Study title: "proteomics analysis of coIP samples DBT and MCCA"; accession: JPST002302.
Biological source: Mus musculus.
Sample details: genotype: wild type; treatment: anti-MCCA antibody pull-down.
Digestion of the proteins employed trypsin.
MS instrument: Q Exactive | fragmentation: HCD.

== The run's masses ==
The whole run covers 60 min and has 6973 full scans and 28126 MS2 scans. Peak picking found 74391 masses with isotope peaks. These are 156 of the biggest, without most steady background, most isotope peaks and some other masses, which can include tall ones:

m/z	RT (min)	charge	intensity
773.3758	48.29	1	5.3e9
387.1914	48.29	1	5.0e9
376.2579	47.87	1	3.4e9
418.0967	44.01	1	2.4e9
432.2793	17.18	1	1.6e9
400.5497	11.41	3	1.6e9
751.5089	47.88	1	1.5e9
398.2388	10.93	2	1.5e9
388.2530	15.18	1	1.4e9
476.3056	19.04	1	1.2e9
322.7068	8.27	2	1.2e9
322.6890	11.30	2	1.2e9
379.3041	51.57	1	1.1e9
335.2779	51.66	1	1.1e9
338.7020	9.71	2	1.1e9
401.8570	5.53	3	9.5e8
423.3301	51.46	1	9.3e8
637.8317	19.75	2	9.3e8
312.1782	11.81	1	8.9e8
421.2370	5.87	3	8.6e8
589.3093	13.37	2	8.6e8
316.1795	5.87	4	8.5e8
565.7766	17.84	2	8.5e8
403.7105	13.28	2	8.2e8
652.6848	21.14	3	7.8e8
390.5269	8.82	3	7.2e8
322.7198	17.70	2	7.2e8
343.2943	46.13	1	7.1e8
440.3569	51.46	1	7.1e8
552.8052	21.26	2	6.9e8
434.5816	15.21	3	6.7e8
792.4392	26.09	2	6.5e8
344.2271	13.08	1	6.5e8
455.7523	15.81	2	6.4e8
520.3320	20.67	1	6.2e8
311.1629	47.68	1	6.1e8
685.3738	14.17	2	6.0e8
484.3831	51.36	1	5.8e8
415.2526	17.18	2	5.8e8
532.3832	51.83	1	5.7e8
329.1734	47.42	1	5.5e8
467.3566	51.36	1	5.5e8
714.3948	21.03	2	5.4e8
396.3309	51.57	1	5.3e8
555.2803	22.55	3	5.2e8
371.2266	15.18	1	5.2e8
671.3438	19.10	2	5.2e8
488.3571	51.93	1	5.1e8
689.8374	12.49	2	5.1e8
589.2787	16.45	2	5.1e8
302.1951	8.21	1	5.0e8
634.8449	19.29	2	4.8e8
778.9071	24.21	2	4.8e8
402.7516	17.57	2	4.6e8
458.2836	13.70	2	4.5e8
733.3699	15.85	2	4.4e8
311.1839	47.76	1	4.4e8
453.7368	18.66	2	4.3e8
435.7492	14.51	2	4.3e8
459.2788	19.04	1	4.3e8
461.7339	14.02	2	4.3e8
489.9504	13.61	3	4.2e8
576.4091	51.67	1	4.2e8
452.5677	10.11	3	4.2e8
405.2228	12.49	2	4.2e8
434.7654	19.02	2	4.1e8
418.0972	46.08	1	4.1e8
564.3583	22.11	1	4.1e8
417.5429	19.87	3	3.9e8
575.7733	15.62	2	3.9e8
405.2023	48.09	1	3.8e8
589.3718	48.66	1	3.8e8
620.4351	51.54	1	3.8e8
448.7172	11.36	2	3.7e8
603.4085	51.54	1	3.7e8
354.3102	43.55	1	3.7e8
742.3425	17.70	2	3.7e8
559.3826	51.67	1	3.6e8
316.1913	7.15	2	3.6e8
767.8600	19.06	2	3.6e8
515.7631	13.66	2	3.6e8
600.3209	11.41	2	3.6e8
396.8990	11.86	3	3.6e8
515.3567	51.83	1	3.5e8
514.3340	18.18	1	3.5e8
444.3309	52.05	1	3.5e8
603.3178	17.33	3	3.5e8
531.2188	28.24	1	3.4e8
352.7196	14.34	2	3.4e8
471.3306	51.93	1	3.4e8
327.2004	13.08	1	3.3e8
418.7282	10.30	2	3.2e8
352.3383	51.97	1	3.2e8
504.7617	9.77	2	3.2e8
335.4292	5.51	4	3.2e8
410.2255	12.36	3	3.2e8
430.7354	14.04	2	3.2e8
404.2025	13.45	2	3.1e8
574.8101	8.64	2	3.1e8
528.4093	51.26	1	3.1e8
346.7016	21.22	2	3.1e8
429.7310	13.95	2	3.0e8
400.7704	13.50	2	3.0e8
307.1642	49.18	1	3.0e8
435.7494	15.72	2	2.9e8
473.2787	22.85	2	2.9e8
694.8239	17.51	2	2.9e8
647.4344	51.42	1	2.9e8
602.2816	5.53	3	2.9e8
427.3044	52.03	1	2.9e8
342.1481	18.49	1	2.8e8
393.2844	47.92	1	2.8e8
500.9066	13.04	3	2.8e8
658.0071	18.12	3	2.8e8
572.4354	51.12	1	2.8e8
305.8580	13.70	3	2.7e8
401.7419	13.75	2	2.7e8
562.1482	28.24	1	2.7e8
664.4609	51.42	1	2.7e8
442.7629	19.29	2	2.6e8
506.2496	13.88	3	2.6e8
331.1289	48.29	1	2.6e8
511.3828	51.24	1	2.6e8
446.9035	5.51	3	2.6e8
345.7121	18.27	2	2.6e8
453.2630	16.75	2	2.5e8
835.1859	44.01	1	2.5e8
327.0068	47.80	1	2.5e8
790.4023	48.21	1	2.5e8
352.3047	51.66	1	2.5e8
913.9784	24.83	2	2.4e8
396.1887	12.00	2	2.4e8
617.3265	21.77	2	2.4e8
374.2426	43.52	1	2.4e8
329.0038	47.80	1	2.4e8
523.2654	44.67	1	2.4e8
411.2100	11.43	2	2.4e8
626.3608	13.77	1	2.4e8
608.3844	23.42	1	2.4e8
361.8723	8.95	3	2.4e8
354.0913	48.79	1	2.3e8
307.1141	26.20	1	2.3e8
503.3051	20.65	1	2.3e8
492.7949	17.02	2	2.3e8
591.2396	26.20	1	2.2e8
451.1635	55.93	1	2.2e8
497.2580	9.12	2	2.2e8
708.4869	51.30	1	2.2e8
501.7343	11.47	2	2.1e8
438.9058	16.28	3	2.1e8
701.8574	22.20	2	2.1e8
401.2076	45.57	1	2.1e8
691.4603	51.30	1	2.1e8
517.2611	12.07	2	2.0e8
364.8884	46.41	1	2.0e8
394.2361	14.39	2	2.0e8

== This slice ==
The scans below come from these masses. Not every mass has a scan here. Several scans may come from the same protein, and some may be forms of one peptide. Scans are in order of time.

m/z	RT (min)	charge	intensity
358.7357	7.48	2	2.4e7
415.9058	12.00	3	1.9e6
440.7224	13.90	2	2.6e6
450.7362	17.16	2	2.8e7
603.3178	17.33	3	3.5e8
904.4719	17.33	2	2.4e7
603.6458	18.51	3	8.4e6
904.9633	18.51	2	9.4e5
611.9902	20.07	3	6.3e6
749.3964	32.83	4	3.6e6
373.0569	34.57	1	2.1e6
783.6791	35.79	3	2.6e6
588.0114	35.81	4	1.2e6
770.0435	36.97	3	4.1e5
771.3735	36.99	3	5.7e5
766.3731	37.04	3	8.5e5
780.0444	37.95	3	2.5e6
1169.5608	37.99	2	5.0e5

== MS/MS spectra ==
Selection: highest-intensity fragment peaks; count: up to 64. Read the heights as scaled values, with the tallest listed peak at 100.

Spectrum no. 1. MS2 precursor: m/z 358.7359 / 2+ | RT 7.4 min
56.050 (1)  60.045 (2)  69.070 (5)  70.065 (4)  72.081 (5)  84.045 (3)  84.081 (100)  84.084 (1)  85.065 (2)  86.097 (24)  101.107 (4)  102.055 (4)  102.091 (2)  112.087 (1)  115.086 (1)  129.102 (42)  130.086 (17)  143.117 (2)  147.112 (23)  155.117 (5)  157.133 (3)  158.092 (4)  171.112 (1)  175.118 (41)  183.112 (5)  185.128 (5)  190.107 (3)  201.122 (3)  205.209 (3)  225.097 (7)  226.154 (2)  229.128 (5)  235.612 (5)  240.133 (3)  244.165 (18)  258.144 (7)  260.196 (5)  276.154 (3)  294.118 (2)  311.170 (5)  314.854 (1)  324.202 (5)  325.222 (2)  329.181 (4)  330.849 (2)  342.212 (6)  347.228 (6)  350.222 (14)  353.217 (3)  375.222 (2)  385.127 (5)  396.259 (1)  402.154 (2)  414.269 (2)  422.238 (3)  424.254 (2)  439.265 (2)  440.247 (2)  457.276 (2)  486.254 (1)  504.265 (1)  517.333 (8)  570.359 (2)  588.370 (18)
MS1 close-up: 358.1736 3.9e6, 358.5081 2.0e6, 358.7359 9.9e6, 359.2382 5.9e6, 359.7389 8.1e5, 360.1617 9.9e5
Peptide: KAGLSLK
Estimated probability: 99%
Protein: 3-ketoacyl-CoA thiolase, mitochondrial (Acaa2, Q8BWT1)
Fragment matches: 84.081: imm(K-NH3), 129.102: y1-H2O, 86.097: imm(L/I), 147.112: y1, 588.370: y6, 130.086: y1-NH3, 350.222: precursor-NH3 2+, 517.333: y5, 258.144: int(GLS), 347.228: y3, 183.112: b2-NH3, 260.196: y2, 101.107: a1, 329.181: int(AGLS), 240.133: b3-NH3, 353.217: b4-NH3, 457.276: b5, 570.359: b6, 60.045: imm(S), 439.265: b5-H2O, 440.247: b5-NH3

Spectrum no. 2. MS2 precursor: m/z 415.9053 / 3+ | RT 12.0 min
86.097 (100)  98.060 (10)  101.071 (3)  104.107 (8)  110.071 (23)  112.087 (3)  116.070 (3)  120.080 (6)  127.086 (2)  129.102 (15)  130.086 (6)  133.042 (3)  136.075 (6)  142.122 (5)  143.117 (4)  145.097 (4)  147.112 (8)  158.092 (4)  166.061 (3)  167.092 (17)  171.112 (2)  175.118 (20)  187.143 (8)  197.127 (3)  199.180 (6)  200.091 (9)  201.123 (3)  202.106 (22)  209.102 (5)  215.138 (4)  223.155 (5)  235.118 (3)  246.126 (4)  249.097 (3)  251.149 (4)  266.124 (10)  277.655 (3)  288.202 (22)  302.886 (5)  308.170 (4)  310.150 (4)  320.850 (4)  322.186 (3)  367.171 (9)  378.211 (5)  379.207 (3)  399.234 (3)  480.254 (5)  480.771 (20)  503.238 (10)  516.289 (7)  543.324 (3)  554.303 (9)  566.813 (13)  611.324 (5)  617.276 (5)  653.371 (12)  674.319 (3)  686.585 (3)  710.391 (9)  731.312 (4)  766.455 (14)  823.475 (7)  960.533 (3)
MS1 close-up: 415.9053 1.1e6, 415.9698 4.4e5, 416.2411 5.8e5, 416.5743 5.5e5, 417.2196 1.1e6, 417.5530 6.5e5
Peptide: ITAH[Carbamidomethyl]LVHELR
Estimated probability: 75%
Protein: 3-ketoacyl-CoA thiolase, mitochondrial (Acaa2, Q8BWT1), if the peptide is right
Fragment matches: 86.097: imm(L/I), 110.071: imm(H), 288.202: y2, 480.771: y7 2+, 175.118: y1, 766.455: y6, 566.813: y9 2+, 653.371: y5, 266.124: int(AH[Carbamidomethyl]), 367.171: int(TAH[Carbamidomethyl]), 554.303: y4, 187.143: a2, 516.289: y8 2+, 480.254: b4, 378.211: y9 3+, 215.138: b2, 308.170: int(H[Carbamidomethyl]L), 158.092: y1-NH3, 320.850: y7 3+, 379.207: int(AH[Carbamidomethyl]L), 399.234: y3-H2O, 197.127: b2-H2O, 277.655: y4 2+, 960.533: y7, 112.087: imm(R-NH3)

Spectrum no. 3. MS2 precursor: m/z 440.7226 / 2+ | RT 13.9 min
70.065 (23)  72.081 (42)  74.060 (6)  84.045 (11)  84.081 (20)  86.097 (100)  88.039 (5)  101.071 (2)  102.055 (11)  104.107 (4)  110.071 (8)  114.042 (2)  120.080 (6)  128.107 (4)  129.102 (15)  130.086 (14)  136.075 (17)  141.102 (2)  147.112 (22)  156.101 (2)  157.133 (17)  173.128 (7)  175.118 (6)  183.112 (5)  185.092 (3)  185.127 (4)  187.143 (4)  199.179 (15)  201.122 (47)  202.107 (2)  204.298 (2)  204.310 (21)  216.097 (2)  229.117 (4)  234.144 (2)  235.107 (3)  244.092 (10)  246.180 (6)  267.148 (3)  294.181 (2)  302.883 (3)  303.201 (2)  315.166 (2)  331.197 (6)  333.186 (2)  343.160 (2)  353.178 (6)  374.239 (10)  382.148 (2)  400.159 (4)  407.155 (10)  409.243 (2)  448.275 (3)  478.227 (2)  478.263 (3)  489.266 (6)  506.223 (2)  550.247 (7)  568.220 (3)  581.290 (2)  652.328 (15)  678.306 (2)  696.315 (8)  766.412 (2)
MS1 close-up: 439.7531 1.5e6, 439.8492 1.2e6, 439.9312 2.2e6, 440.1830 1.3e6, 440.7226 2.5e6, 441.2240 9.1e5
Peptide: ALDLDPSK plus a sodium ion in place of a proton (+21.982 Da), site not determined
Estimated probability: 40%
Protein: 3-ketoacyl-CoA thiolase, mitochondrial (Acaa2, Q8BWT1), if the peptide is right
Fragment matches: 86.097: imm(L/I), 70.065: imm(P), 147.112: y1, 84.081: imm(K-NH3), 157.133: a2, 129.102: y1-H2O, 130.086: y1-NH3, 696.315: y6, 550.247: b5, 331.197: y3, 88.039: imm(D), 185.127: b2, 234.144: y2, 678.306: y6-H2O

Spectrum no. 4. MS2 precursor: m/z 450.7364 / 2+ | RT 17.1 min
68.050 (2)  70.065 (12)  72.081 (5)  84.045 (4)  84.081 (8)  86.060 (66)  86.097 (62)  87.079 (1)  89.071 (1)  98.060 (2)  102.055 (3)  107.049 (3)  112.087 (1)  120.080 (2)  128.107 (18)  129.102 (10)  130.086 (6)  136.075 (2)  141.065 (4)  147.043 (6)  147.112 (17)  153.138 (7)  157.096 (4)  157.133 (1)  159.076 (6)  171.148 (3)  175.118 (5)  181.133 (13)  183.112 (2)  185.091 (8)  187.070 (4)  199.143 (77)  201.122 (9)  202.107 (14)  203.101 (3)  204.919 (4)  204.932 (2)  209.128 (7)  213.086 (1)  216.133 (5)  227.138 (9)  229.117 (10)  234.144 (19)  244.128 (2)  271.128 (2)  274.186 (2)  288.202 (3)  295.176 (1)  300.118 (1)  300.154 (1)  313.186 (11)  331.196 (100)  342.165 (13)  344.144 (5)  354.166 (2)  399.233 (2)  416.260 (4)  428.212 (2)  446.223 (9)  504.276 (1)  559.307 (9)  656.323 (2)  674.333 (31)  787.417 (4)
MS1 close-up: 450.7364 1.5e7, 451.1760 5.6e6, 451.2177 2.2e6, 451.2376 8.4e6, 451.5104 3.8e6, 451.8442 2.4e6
Peptide: [Acetyl]-ALDLDPSK
Estimated probability: 90%
Protein: 3-ketoacyl-CoA thiolase, mitochondrial (Acaa2, Q8BWT1)
Fragment matches: 331.196: y3, 199.143: a2, 86.060: a1, 86.097: imm(L/I), 674.333: y6, 234.144: y2, 147.112: y1, 342.165: b3, 70.065: imm(P), 313.186: y3-H2O, 129.102: y1-H2O, 229.117: int(LD), 559.307: y5, 446.223: y4, 201.122: int(LD-CO), 227.138: b2, 185.091: int(PS), 84.081: imm(K-NH3), 209.128: b2-H2O, 130.086: y1-NH3, 216.133: y2-H2O, 344.144: int(DLD), 787.417: y7, 157.096: int(PS-CO), 656.323: y6-H2O, 428.212: y4-H2O, 213.086: int(DP), 300.118: int(DPS)

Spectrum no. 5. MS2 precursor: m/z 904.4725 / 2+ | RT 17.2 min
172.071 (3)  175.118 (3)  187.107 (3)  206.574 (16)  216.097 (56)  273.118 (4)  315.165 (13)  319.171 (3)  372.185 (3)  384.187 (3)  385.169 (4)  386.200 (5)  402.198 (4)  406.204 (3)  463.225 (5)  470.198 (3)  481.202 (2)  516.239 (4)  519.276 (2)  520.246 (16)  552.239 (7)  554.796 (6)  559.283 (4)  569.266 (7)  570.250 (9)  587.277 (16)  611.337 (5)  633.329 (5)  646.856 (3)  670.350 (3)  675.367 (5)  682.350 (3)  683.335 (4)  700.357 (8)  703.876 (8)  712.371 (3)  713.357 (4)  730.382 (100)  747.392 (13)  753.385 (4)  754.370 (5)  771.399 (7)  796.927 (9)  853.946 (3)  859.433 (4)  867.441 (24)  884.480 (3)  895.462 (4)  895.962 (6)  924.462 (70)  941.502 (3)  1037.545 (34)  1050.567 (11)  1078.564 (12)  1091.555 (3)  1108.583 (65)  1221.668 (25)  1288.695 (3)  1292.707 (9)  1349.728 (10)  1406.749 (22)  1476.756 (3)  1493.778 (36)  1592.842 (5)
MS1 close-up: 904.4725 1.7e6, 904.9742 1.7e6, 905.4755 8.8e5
Peptide: TNVSGGAIALGHPLGGSGSR
Estimated probability: 99%
Protein: 3-ketoacyl-CoA thiolase, mitochondrial (Acaa2, Q8BWT1)
Fragment matches: 730.382: y8, 924.462: y10, 1108.583: y12, 216.097: b2, 1493.778: y17, 1037.545: y11, 1221.668: y13, 867.441: y9, 1406.749: y16, 520.246: y6, 587.277: b7, 747.392: y17 2+, 315.165: b3, 1078.564: b12, 1050.567: a12, 1349.728: y15, 570.250: b7-NH3, 796.927: y18 2+, 1292.707: y14, 700.357: b8, 703.876: y16 2+, 569.266: b7-H2O, 771.399: b9, 895.962: precursor-NH3 2+, 554.796: y12 2+, 463.225: y5, 754.370: b9-NH3, 1592.842: y18, 633.329: y7, 675.367: y15 2+, 611.337: y13 2+, 516.239: b6, 683.335: b8-NH3, 402.198: b4, 559.283: a7, 895.462: precursor-H2O 2+, 713.357: y8-NH3, 273.118: int(SGGA), 753.385: b9-H2O, 385.169: b4-NH3, 406.204: y4, 175.118: y1, 319.171: y3, 853.946: y19 2+, 1288.695: b14, 712.371: y8-H2O, 682.350: b8-H2O, 884.480: b10, 646.856: y14 2+, 187.107: int(VS), 384.187: b4-H2O, 1091.555: y12-NH3, 1476.756: y17-NH3, 941.502: b11, 519.276: y11 2+

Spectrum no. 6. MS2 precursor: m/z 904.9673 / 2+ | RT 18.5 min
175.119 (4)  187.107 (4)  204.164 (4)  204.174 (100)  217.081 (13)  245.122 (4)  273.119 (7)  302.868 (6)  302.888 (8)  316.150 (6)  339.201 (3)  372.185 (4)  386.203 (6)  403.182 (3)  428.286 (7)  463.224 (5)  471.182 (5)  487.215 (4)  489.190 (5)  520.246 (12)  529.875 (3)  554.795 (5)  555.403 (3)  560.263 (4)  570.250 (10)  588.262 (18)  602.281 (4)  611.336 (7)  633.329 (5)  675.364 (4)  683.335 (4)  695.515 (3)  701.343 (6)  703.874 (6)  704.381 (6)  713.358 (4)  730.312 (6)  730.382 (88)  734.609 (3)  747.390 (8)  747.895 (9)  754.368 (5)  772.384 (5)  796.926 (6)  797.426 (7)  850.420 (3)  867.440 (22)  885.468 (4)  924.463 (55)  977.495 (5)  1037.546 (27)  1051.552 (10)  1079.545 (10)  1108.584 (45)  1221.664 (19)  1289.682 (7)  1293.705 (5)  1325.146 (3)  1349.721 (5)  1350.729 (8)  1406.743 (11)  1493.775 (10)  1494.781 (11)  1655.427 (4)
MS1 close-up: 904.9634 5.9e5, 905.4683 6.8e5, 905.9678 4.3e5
Compared with scan 5, this peptide measures about 0.99 Da heavier. Recurring here: that scan's y13 2+, y15, y15 2+, y16, y16 2+, y17, y17 2+ and y18 2+. Shifted by that mass: scan 5's b2 to 217.081, b3 to 316.150, b4 to 403.182, b7 to 588.262, b8 to 701.343.
Peptide: TN[Deamidated]VSGGAIALGHPLGGSGSR
Estimated probability: 98%
Protein: 3-ketoacyl-CoA thiolase, mitochondrial (Acaa2, Q8BWT1)
Fragment matches: 730.382: y8, 924.463: y10, 1108.584: y12, 1037.546: y11, 867.440: y9, 1221.664: y13, 588.262: b7, 217.081: b2, 520.246: y6, 1406.743: y16, 1494.781: y17 13C, 1493.775: y17, 1079.545: b12, 570.250: b7-H2O, 1051.552: a12, 747.895: y17 2+ 13C, 747.390: y17 2+, 1350.729: y15 13C, 797.426: y18 2+ 13C, 273.119: int(SGGA), 1289.682: b14, 611.336: y13 2+, 701.343: b8, 796.926: y18 2+, 316.150: b3, 704.381: y16 2+ 13C, 703.874: y16 2+, 463.224: y5, 1349.721: y15, 772.384: b9, 554.795: y12 2+, 633.329: y7, 754.368: b9-H2O, 187.107: int(VS), 560.263: a7, 683.335: b8-H2O, 675.364: y15 2+, 175.119: y1, 713.358: y8-NH3, 885.468: b10, 245.122: y2-NH3, 403.182: b4, 850.420: y9-NH3

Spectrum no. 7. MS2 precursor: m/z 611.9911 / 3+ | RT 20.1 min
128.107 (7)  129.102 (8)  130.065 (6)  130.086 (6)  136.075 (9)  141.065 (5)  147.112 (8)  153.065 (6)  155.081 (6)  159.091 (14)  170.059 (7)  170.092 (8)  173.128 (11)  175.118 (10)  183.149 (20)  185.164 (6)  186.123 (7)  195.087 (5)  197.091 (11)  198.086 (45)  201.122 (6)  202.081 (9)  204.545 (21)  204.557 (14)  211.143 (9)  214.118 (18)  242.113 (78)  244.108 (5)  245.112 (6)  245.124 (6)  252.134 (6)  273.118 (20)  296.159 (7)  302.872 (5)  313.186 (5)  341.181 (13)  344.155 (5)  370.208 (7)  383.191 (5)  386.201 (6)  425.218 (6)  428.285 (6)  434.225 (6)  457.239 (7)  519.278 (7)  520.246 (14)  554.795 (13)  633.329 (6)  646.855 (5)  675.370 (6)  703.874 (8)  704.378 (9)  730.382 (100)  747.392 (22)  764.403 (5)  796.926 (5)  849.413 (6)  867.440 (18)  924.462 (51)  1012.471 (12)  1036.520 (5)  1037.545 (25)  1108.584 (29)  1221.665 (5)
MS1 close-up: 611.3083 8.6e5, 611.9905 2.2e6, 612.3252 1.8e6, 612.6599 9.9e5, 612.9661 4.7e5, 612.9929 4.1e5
Relative to scan 5, the neutral mass is about 26.02 Da heavier. Shared peaks include scan 5's y12, y12 2+, y13, y14 2+, y15 2+, y16 2+, y17 2+ and y18 2+. Shifted by that mass: scan 5's b2 to 242.113, b3 to 341.181.
Peptide: [Delta:H(2)C(2)]-TNVSGGAIALGHPLGGSGSR
Estimated probability: 80%
Protein: 3-ketoacyl-CoA thiolase, mitochondrial (Acaa2, Q8BWT1), if the peptide is right
Fragment matches: 730.382: y8, 242.113: b2, 924.462: y10, 1108.584: y12, 1037.545: y11, 747.392: y17 2+, 273.118: int(SGGA), 183.149: int(PL-CO), 867.440: y9, 214.118: a2, 520.246: y6, 554.795: y12 2+, 341.181: b3, 175.118: y1, 704.378: y16 2+ 13C, 202.081: int(SGG), 211.143: int(PL), 703.874: y16 2+, 519.278: y11 2+, 633.329: y7, 675.370: y15 2+, 434.225: y9 2+, 245.124: y2-NH3, 425.218: y9-H2O 2+, 796.926: y18 2+, 1221.665: y13, 313.186: a3, 646.855: y14 2+, 195.087: int(GH)

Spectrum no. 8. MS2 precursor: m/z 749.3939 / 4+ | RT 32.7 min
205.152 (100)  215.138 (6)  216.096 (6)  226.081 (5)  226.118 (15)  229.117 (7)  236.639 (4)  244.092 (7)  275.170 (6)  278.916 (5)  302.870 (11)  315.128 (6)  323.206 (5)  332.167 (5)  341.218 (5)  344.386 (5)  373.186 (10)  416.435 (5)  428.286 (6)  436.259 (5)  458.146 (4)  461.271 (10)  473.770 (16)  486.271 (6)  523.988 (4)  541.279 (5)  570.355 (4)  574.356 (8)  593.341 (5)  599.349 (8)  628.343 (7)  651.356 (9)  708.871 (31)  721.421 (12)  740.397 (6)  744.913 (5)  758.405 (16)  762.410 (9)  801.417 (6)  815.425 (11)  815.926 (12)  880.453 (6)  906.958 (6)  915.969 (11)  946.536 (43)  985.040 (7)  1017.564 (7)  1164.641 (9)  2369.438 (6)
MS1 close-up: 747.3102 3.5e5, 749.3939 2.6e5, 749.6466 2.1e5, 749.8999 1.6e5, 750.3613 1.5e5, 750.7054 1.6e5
Peptide: KAGLSLKDM[Oxidation]DLIDVN[Deamidated]EAFAPQFLSVQK
Estimated probability: 60%
Other candidates: KAGLSLKDM[Oxidation]DLIDVNEAFAPQFLSVQK as its M+1 isotope (prob. 35%)
Deamidation and a 13C precursor both add about 1 Da.
Protein: 3-ketoacyl-CoA thiolase, mitochondrial (Acaa2, Q8BWT1)
Fragment matches for the leading candidate: 946.536: y8, 708.871: b13 2+, 473.770: y8 2+, 758.405: b14 2+, 226.118: int(PQ), 721.421: y6, 815.926: b15 2+, 915.969: b17 2+, 373.186: int(PQF), 461.271: y4, 1164.641: y10, 651.356: b12 2+, 574.356: y5, 1017.564: y9, 229.117: int(DL), 880.453: b16 2+, 486.271: int(PQFL), 275.170: y2, 906.958: b17-H2O 2+, 341.218: b7-NH3 2+, 570.355: b6

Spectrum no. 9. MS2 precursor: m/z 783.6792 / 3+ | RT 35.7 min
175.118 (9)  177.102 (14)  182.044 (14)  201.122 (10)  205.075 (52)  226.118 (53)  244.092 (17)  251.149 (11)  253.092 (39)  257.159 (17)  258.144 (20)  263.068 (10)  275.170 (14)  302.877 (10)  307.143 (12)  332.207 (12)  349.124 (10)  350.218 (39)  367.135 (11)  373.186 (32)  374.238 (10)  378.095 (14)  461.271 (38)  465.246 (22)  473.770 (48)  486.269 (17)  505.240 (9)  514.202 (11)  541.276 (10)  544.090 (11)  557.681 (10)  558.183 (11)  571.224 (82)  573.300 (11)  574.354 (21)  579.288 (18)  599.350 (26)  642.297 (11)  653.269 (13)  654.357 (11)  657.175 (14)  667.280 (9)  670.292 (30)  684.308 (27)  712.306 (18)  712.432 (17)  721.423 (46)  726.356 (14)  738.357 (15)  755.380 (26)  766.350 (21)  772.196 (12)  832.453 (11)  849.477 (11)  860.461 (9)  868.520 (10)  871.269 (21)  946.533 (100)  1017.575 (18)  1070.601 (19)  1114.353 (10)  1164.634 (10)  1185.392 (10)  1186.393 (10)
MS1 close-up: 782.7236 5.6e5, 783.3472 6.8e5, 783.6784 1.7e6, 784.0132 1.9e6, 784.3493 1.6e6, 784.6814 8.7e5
Peptide: DM[Oxidation]DLIDVNEAFAPQFLSVQK, carrying an iron(III) ion in place of three protons (+52.911 Da) at an undetermined site
Estimated probability: 90%
Protein: 3-ketoacyl-CoA thiolase, mitochondrial (Acaa2, Q8BWT1)
Fragment matches: 946.533: y8, 473.770: y8 2+, 721.423: y6, 461.271: y4, 373.186: int(PQF), 871.269: b7, 574.354: y5, 258.144: y2-NH3, 1017.575: y9, 486.269: int(PQFL), 257.159: y2-H2O, 657.175: b5, 275.170: y2, 772.196: b6, 832.453: y7-NH3, 849.477: y7, 544.090: b4, 573.300: int(PQFLS), 374.238: y3, 1114.353: b9, 1164.634: y10, 263.068: b2, 1186.393: b10 13C, 1185.392: b10

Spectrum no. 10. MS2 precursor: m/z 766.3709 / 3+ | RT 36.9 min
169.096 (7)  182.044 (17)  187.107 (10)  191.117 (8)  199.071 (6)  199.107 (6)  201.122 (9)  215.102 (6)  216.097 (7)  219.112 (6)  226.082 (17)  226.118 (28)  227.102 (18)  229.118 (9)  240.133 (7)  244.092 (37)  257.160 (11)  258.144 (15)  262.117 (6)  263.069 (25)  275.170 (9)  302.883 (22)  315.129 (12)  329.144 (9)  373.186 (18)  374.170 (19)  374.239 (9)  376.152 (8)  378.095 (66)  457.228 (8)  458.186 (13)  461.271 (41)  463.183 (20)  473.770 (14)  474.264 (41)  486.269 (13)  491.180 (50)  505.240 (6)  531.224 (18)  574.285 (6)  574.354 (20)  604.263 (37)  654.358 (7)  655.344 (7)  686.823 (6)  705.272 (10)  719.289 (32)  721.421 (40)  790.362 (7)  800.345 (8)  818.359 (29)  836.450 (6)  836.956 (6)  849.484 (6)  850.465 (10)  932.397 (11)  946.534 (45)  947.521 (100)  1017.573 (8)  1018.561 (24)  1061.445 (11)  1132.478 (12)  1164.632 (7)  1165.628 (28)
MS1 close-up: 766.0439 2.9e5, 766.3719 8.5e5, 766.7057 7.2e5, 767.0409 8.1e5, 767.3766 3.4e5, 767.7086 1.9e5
Compared with scan 9, this peptide measures about 51.92 Da lighter. The peaks in common include scan 9's b2, y2, y3, y4, y5 and y6.
Peptide: DM[Oxidation]DLIDVNEAFAPQ[Deamidated]FLSVQK
Estimated probability: 90%
Other candidates: DM[Oxidation]DLIDVNEAFAPQFLSVQK as its M+1 isotope (prob. 5%)
Deamidation and a 13C precursor both add about 1 Da.
Protein: 3-ketoacyl-CoA thiolase, mitochondrial (Acaa2, Q8BWT1)
Fragment matches for the leading candidate: 947.521: y8, 378.095: b3, 491.180: b4, 474.264: y8 2+, 461.271: y4, 721.421: y6, 604.263: b5, 244.092: int(NE), 719.289: b6, 818.359: b7, 1165.628: y10, 263.069: b2, 1018.561: y9, 574.354: y5, 463.183: a4, 374.170: int(PQ[Deamidated]F), 227.102: int(PQ[Deamidated]), 226.082: int(NE-H2O), 258.144: y2-NH3, 458.186: int(DVNE), 315.129: int(NEA), 1132.478: b10, 1061.445: b9, 932.397: b8, 257.160: y2-H2O, 187.107: int(SV), 850.465: y7, 275.170: y2, 201.122: int(LS), 329.144: int(DVN), 374.239: y3, 229.118: int(DL), 376.152: int(M[Oxidation]DL), 800.345: b7-H2O, 457.228: int(DLID), 191.117: int(AF-CO), 790.362: a7, 216.097: int(NE-CO), 169.096: int(AP), 199.107: int(PQ[Deamidated]-CO), 215.102: int(DV), 219.112: int(AF), 199.071: b2-CH4SO, 574.285: int(PQ[Deamidated]FLS)

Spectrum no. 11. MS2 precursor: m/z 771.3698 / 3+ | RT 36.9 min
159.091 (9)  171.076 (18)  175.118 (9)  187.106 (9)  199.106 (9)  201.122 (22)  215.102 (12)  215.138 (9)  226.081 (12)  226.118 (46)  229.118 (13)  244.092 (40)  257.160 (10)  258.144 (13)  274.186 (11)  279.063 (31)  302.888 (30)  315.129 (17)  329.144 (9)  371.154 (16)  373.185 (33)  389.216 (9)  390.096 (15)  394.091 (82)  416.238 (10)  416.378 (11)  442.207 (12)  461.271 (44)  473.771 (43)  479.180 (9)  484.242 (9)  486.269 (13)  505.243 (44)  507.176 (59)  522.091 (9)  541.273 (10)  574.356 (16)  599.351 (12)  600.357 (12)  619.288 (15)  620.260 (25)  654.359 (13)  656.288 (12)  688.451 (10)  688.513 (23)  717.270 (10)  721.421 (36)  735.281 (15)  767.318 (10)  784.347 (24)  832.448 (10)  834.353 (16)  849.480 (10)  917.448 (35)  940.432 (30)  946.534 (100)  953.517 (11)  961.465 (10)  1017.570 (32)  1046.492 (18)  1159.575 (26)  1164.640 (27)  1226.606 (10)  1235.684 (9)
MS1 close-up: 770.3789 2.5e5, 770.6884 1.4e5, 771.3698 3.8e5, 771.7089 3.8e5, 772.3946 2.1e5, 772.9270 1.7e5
Against scan 10, the neutral mass is about 15.00 Da heavier. Shared peaks include that scan's y4, y5 and y6.
Peptide: DM[Dioxidation]DLIDVNEAFAPQFLSVQK
Estimated probability: 85%
Protein: 3-ketoacyl-CoA thiolase, mitochondrial (Acaa2, Q8BWT1)
Fragment matches: 946.534: y8, 394.091: b3, 507.176: b4, 226.118: int(PQ), 461.271: y4, 473.771: y8 2+, 244.092: int(NE), 721.421: y6, 373.185: int(PQF), 1017.570: y9, 279.063: b2, 1164.640: y10, 620.260: b5, 201.122: int(LS), 315.129: int(NEA), 834.353: b7, 574.356: y5, 735.281: b6, 258.144: y2-NH3, 486.269: int(PQFL), 229.118: int(DL), 226.081: int(NE-H2O), 215.102: int(DV), 849.480: y7, 832.448: y7-NH3, 717.270: b6-H2O, 416.238: y7-H2O 2+, 257.160: y2-H2O, 479.180: a4, 1235.684: y11, 389.216: int(QFL), 329.144: int(DVN), 187.106: int(SV)

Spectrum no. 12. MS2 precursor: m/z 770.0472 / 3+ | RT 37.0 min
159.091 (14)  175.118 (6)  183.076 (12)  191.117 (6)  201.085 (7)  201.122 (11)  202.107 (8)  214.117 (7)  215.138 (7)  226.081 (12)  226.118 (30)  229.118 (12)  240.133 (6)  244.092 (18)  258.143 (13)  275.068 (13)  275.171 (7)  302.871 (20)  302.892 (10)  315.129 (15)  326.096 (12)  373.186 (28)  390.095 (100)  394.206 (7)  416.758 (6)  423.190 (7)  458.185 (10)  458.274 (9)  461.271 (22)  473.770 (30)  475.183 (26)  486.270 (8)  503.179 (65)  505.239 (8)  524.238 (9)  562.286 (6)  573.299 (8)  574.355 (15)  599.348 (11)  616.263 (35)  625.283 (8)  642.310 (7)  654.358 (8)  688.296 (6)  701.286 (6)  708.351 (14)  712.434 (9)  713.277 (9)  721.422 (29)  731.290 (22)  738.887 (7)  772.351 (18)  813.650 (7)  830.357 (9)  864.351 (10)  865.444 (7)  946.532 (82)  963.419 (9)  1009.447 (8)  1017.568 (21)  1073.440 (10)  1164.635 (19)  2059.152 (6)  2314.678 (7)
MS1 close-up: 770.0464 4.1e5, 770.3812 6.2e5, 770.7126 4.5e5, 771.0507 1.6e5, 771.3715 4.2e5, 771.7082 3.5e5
Compared with scan 11, this peptide measures about 3.97 Da lighter. Shared peaks include that scan's y4, y5, y6, y8, y8 2+, y9 and y10.
Peptide: [Formyl]-DMDLIDVNEAFAPQFLSVQK
Estimated probability: 90%
Protein: 3-ketoacyl-CoA thiolase, mitochondrial (Acaa2, Q8BWT1)
Fragment matches: 390.095: b3, 946.532: y8, 503.179: b4, 616.263: b5, 473.770: y8 2+, 226.118: int(PQ), 721.422: y6, 373.186: int(PQF), 475.183: a4, 731.290: b6, 461.271: y4, 1017.568: y9, 1164.635: y10, 244.092: int(NE), 315.129: int(NEA), 574.355: y5, 258.143: y2-NH3, 275.068: b2, 226.081: int(NE-H2O), 183.076: int(EA-H2O), 229.118: int(DL), 201.122: int(LS), 1073.440: b9, 458.185: int(DVNE), 713.277: b6-H2O, 830.357: b7, 573.299: int(PQFLS), 486.270: int(PQFL), 275.171: y2, 214.117: int(VN), 201.085: int(EA)

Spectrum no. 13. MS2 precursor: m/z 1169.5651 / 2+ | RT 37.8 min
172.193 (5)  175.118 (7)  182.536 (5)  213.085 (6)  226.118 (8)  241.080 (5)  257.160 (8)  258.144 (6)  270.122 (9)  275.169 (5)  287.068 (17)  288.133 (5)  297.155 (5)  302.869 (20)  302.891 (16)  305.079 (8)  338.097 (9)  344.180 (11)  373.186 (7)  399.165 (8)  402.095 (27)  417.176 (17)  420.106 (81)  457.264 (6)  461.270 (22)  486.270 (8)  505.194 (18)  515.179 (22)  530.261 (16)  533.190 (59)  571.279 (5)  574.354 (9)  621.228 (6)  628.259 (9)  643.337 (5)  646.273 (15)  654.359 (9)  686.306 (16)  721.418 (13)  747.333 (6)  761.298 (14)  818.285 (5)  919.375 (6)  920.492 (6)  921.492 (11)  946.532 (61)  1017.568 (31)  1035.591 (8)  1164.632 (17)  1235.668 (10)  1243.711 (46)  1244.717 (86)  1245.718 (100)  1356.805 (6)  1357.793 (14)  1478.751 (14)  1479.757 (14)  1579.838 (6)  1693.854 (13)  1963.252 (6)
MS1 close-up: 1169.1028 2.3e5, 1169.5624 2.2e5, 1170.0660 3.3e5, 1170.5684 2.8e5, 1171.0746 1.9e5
Compared with scan 9, this peptide measures about 10.90 Da lighter. Shared peaks include scan 9's y2, y4, y5, y6, y8, y9 and y10. Shifted by that mass: scan 9's b4 to 533.190, b5 to 646.273, b6 to 761.298.
Peptide: [Acetyl]-DM[Oxidation]DLIDVNEAFAPQFLSVQK
Estimated probability: 85%
Protein: 3-ketoacyl-CoA thiolase, mitochondrial (Acaa2, Q8BWT1)
Fragment matches: 420.106: b3, 946.532: y8, 533.190: b4, 1017.568: y9, 402.095: b3-H2O, 461.270: y4, 515.179: b4-H2O, 505.194: a4, 287.068: b2-H2O, 1164.632: y10, 646.273: b5, 1479.757: y13 13C, 761.298: b6, 1478.751: y13, 721.418: y6, 1235.668: y11, 574.354: y5, 628.259: b5-H2O, 226.118: int(PQ), 305.079: b2, 486.270: int(PQFL), 257.160: y2-H2O, 373.186: int(PQF), 258.144: y2-NH3, 275.169: y2, 297.155: int(APQ), 241.080: b2-CH4SO

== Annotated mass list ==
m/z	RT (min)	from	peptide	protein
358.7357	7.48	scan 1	KAGLSLK	Acaa2
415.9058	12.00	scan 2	ITAH[Carbamidomethyl]LVHELR (uncertain)	Acaa2, if the peptide is right
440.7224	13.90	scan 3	ALDLDPSK, carrying a sodium ion in place of a proton (+21.982 Da) at an undetermined site (only a guess)	Acaa2, if the peptide is right
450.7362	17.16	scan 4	[Acetyl]-ALDLDPSK	Acaa2
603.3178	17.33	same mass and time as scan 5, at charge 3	TNVSGGAIALGHPLGGSGSR	Acaa2
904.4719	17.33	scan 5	TNVSGGAIALGHPLGGSGSR	Acaa2
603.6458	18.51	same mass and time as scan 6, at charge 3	TN[Deamidated]VSGGAIALGHPLGGSGSR	Acaa2
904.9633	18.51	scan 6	TN[Deamidated]VSGGAIALGHPLGGSGSR	Acaa2
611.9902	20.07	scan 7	[Delta:H(2)C(2)]-TNVSGGAIALGHPLGGSGSR (uncertain)	Acaa2, if the peptide is right
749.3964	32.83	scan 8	KAGLSLKDM[Oxidation]DLIDVN[Deamidated]EAFAPQFLSVQK (uncertain)	Acaa2
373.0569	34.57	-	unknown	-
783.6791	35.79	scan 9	DM[Oxidation]DLIDVNEAFAPQFLSVQK + an iron(III) ion in place of three protons (+52.911 Da) (site open)	Acaa2
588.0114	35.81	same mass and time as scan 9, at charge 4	DM[Oxidation]DLIDVNEAFAPQFLSVQK plus an iron(III) ion in place of three protons (+52.911 Da), site not determined	Acaa2
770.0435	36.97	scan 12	[Formyl]-DMDLIDVNEAFAPQFLSVQK	Acaa2
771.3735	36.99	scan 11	DM[Dioxidation]DLIDVNEAFAPQFLSVQK	Acaa2
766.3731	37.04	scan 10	DM[Oxidation]DLIDVNEAFAPQ[Deamidated]FLSVQK	Acaa2
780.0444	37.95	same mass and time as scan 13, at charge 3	[Acetyl]-DM[Oxidation]DLIDVNEAFAPQFLSVQK	Acaa2
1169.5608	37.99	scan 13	[Acetyl]-DM[Oxidation]DLIDVNEAFAPQFLSVQK	Acaa2

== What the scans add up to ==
- Scans 1, 4, 5, 6, 8, 9, 10, 11, 12 and 13: 5 peptides of 3-ketoacyl-CoA thiolase, mitochondrial (Acaa2, Q8BWT1). These scans cover residues 306-360 of its 397 residues. Scans 2, 3 and 7 may belong here too.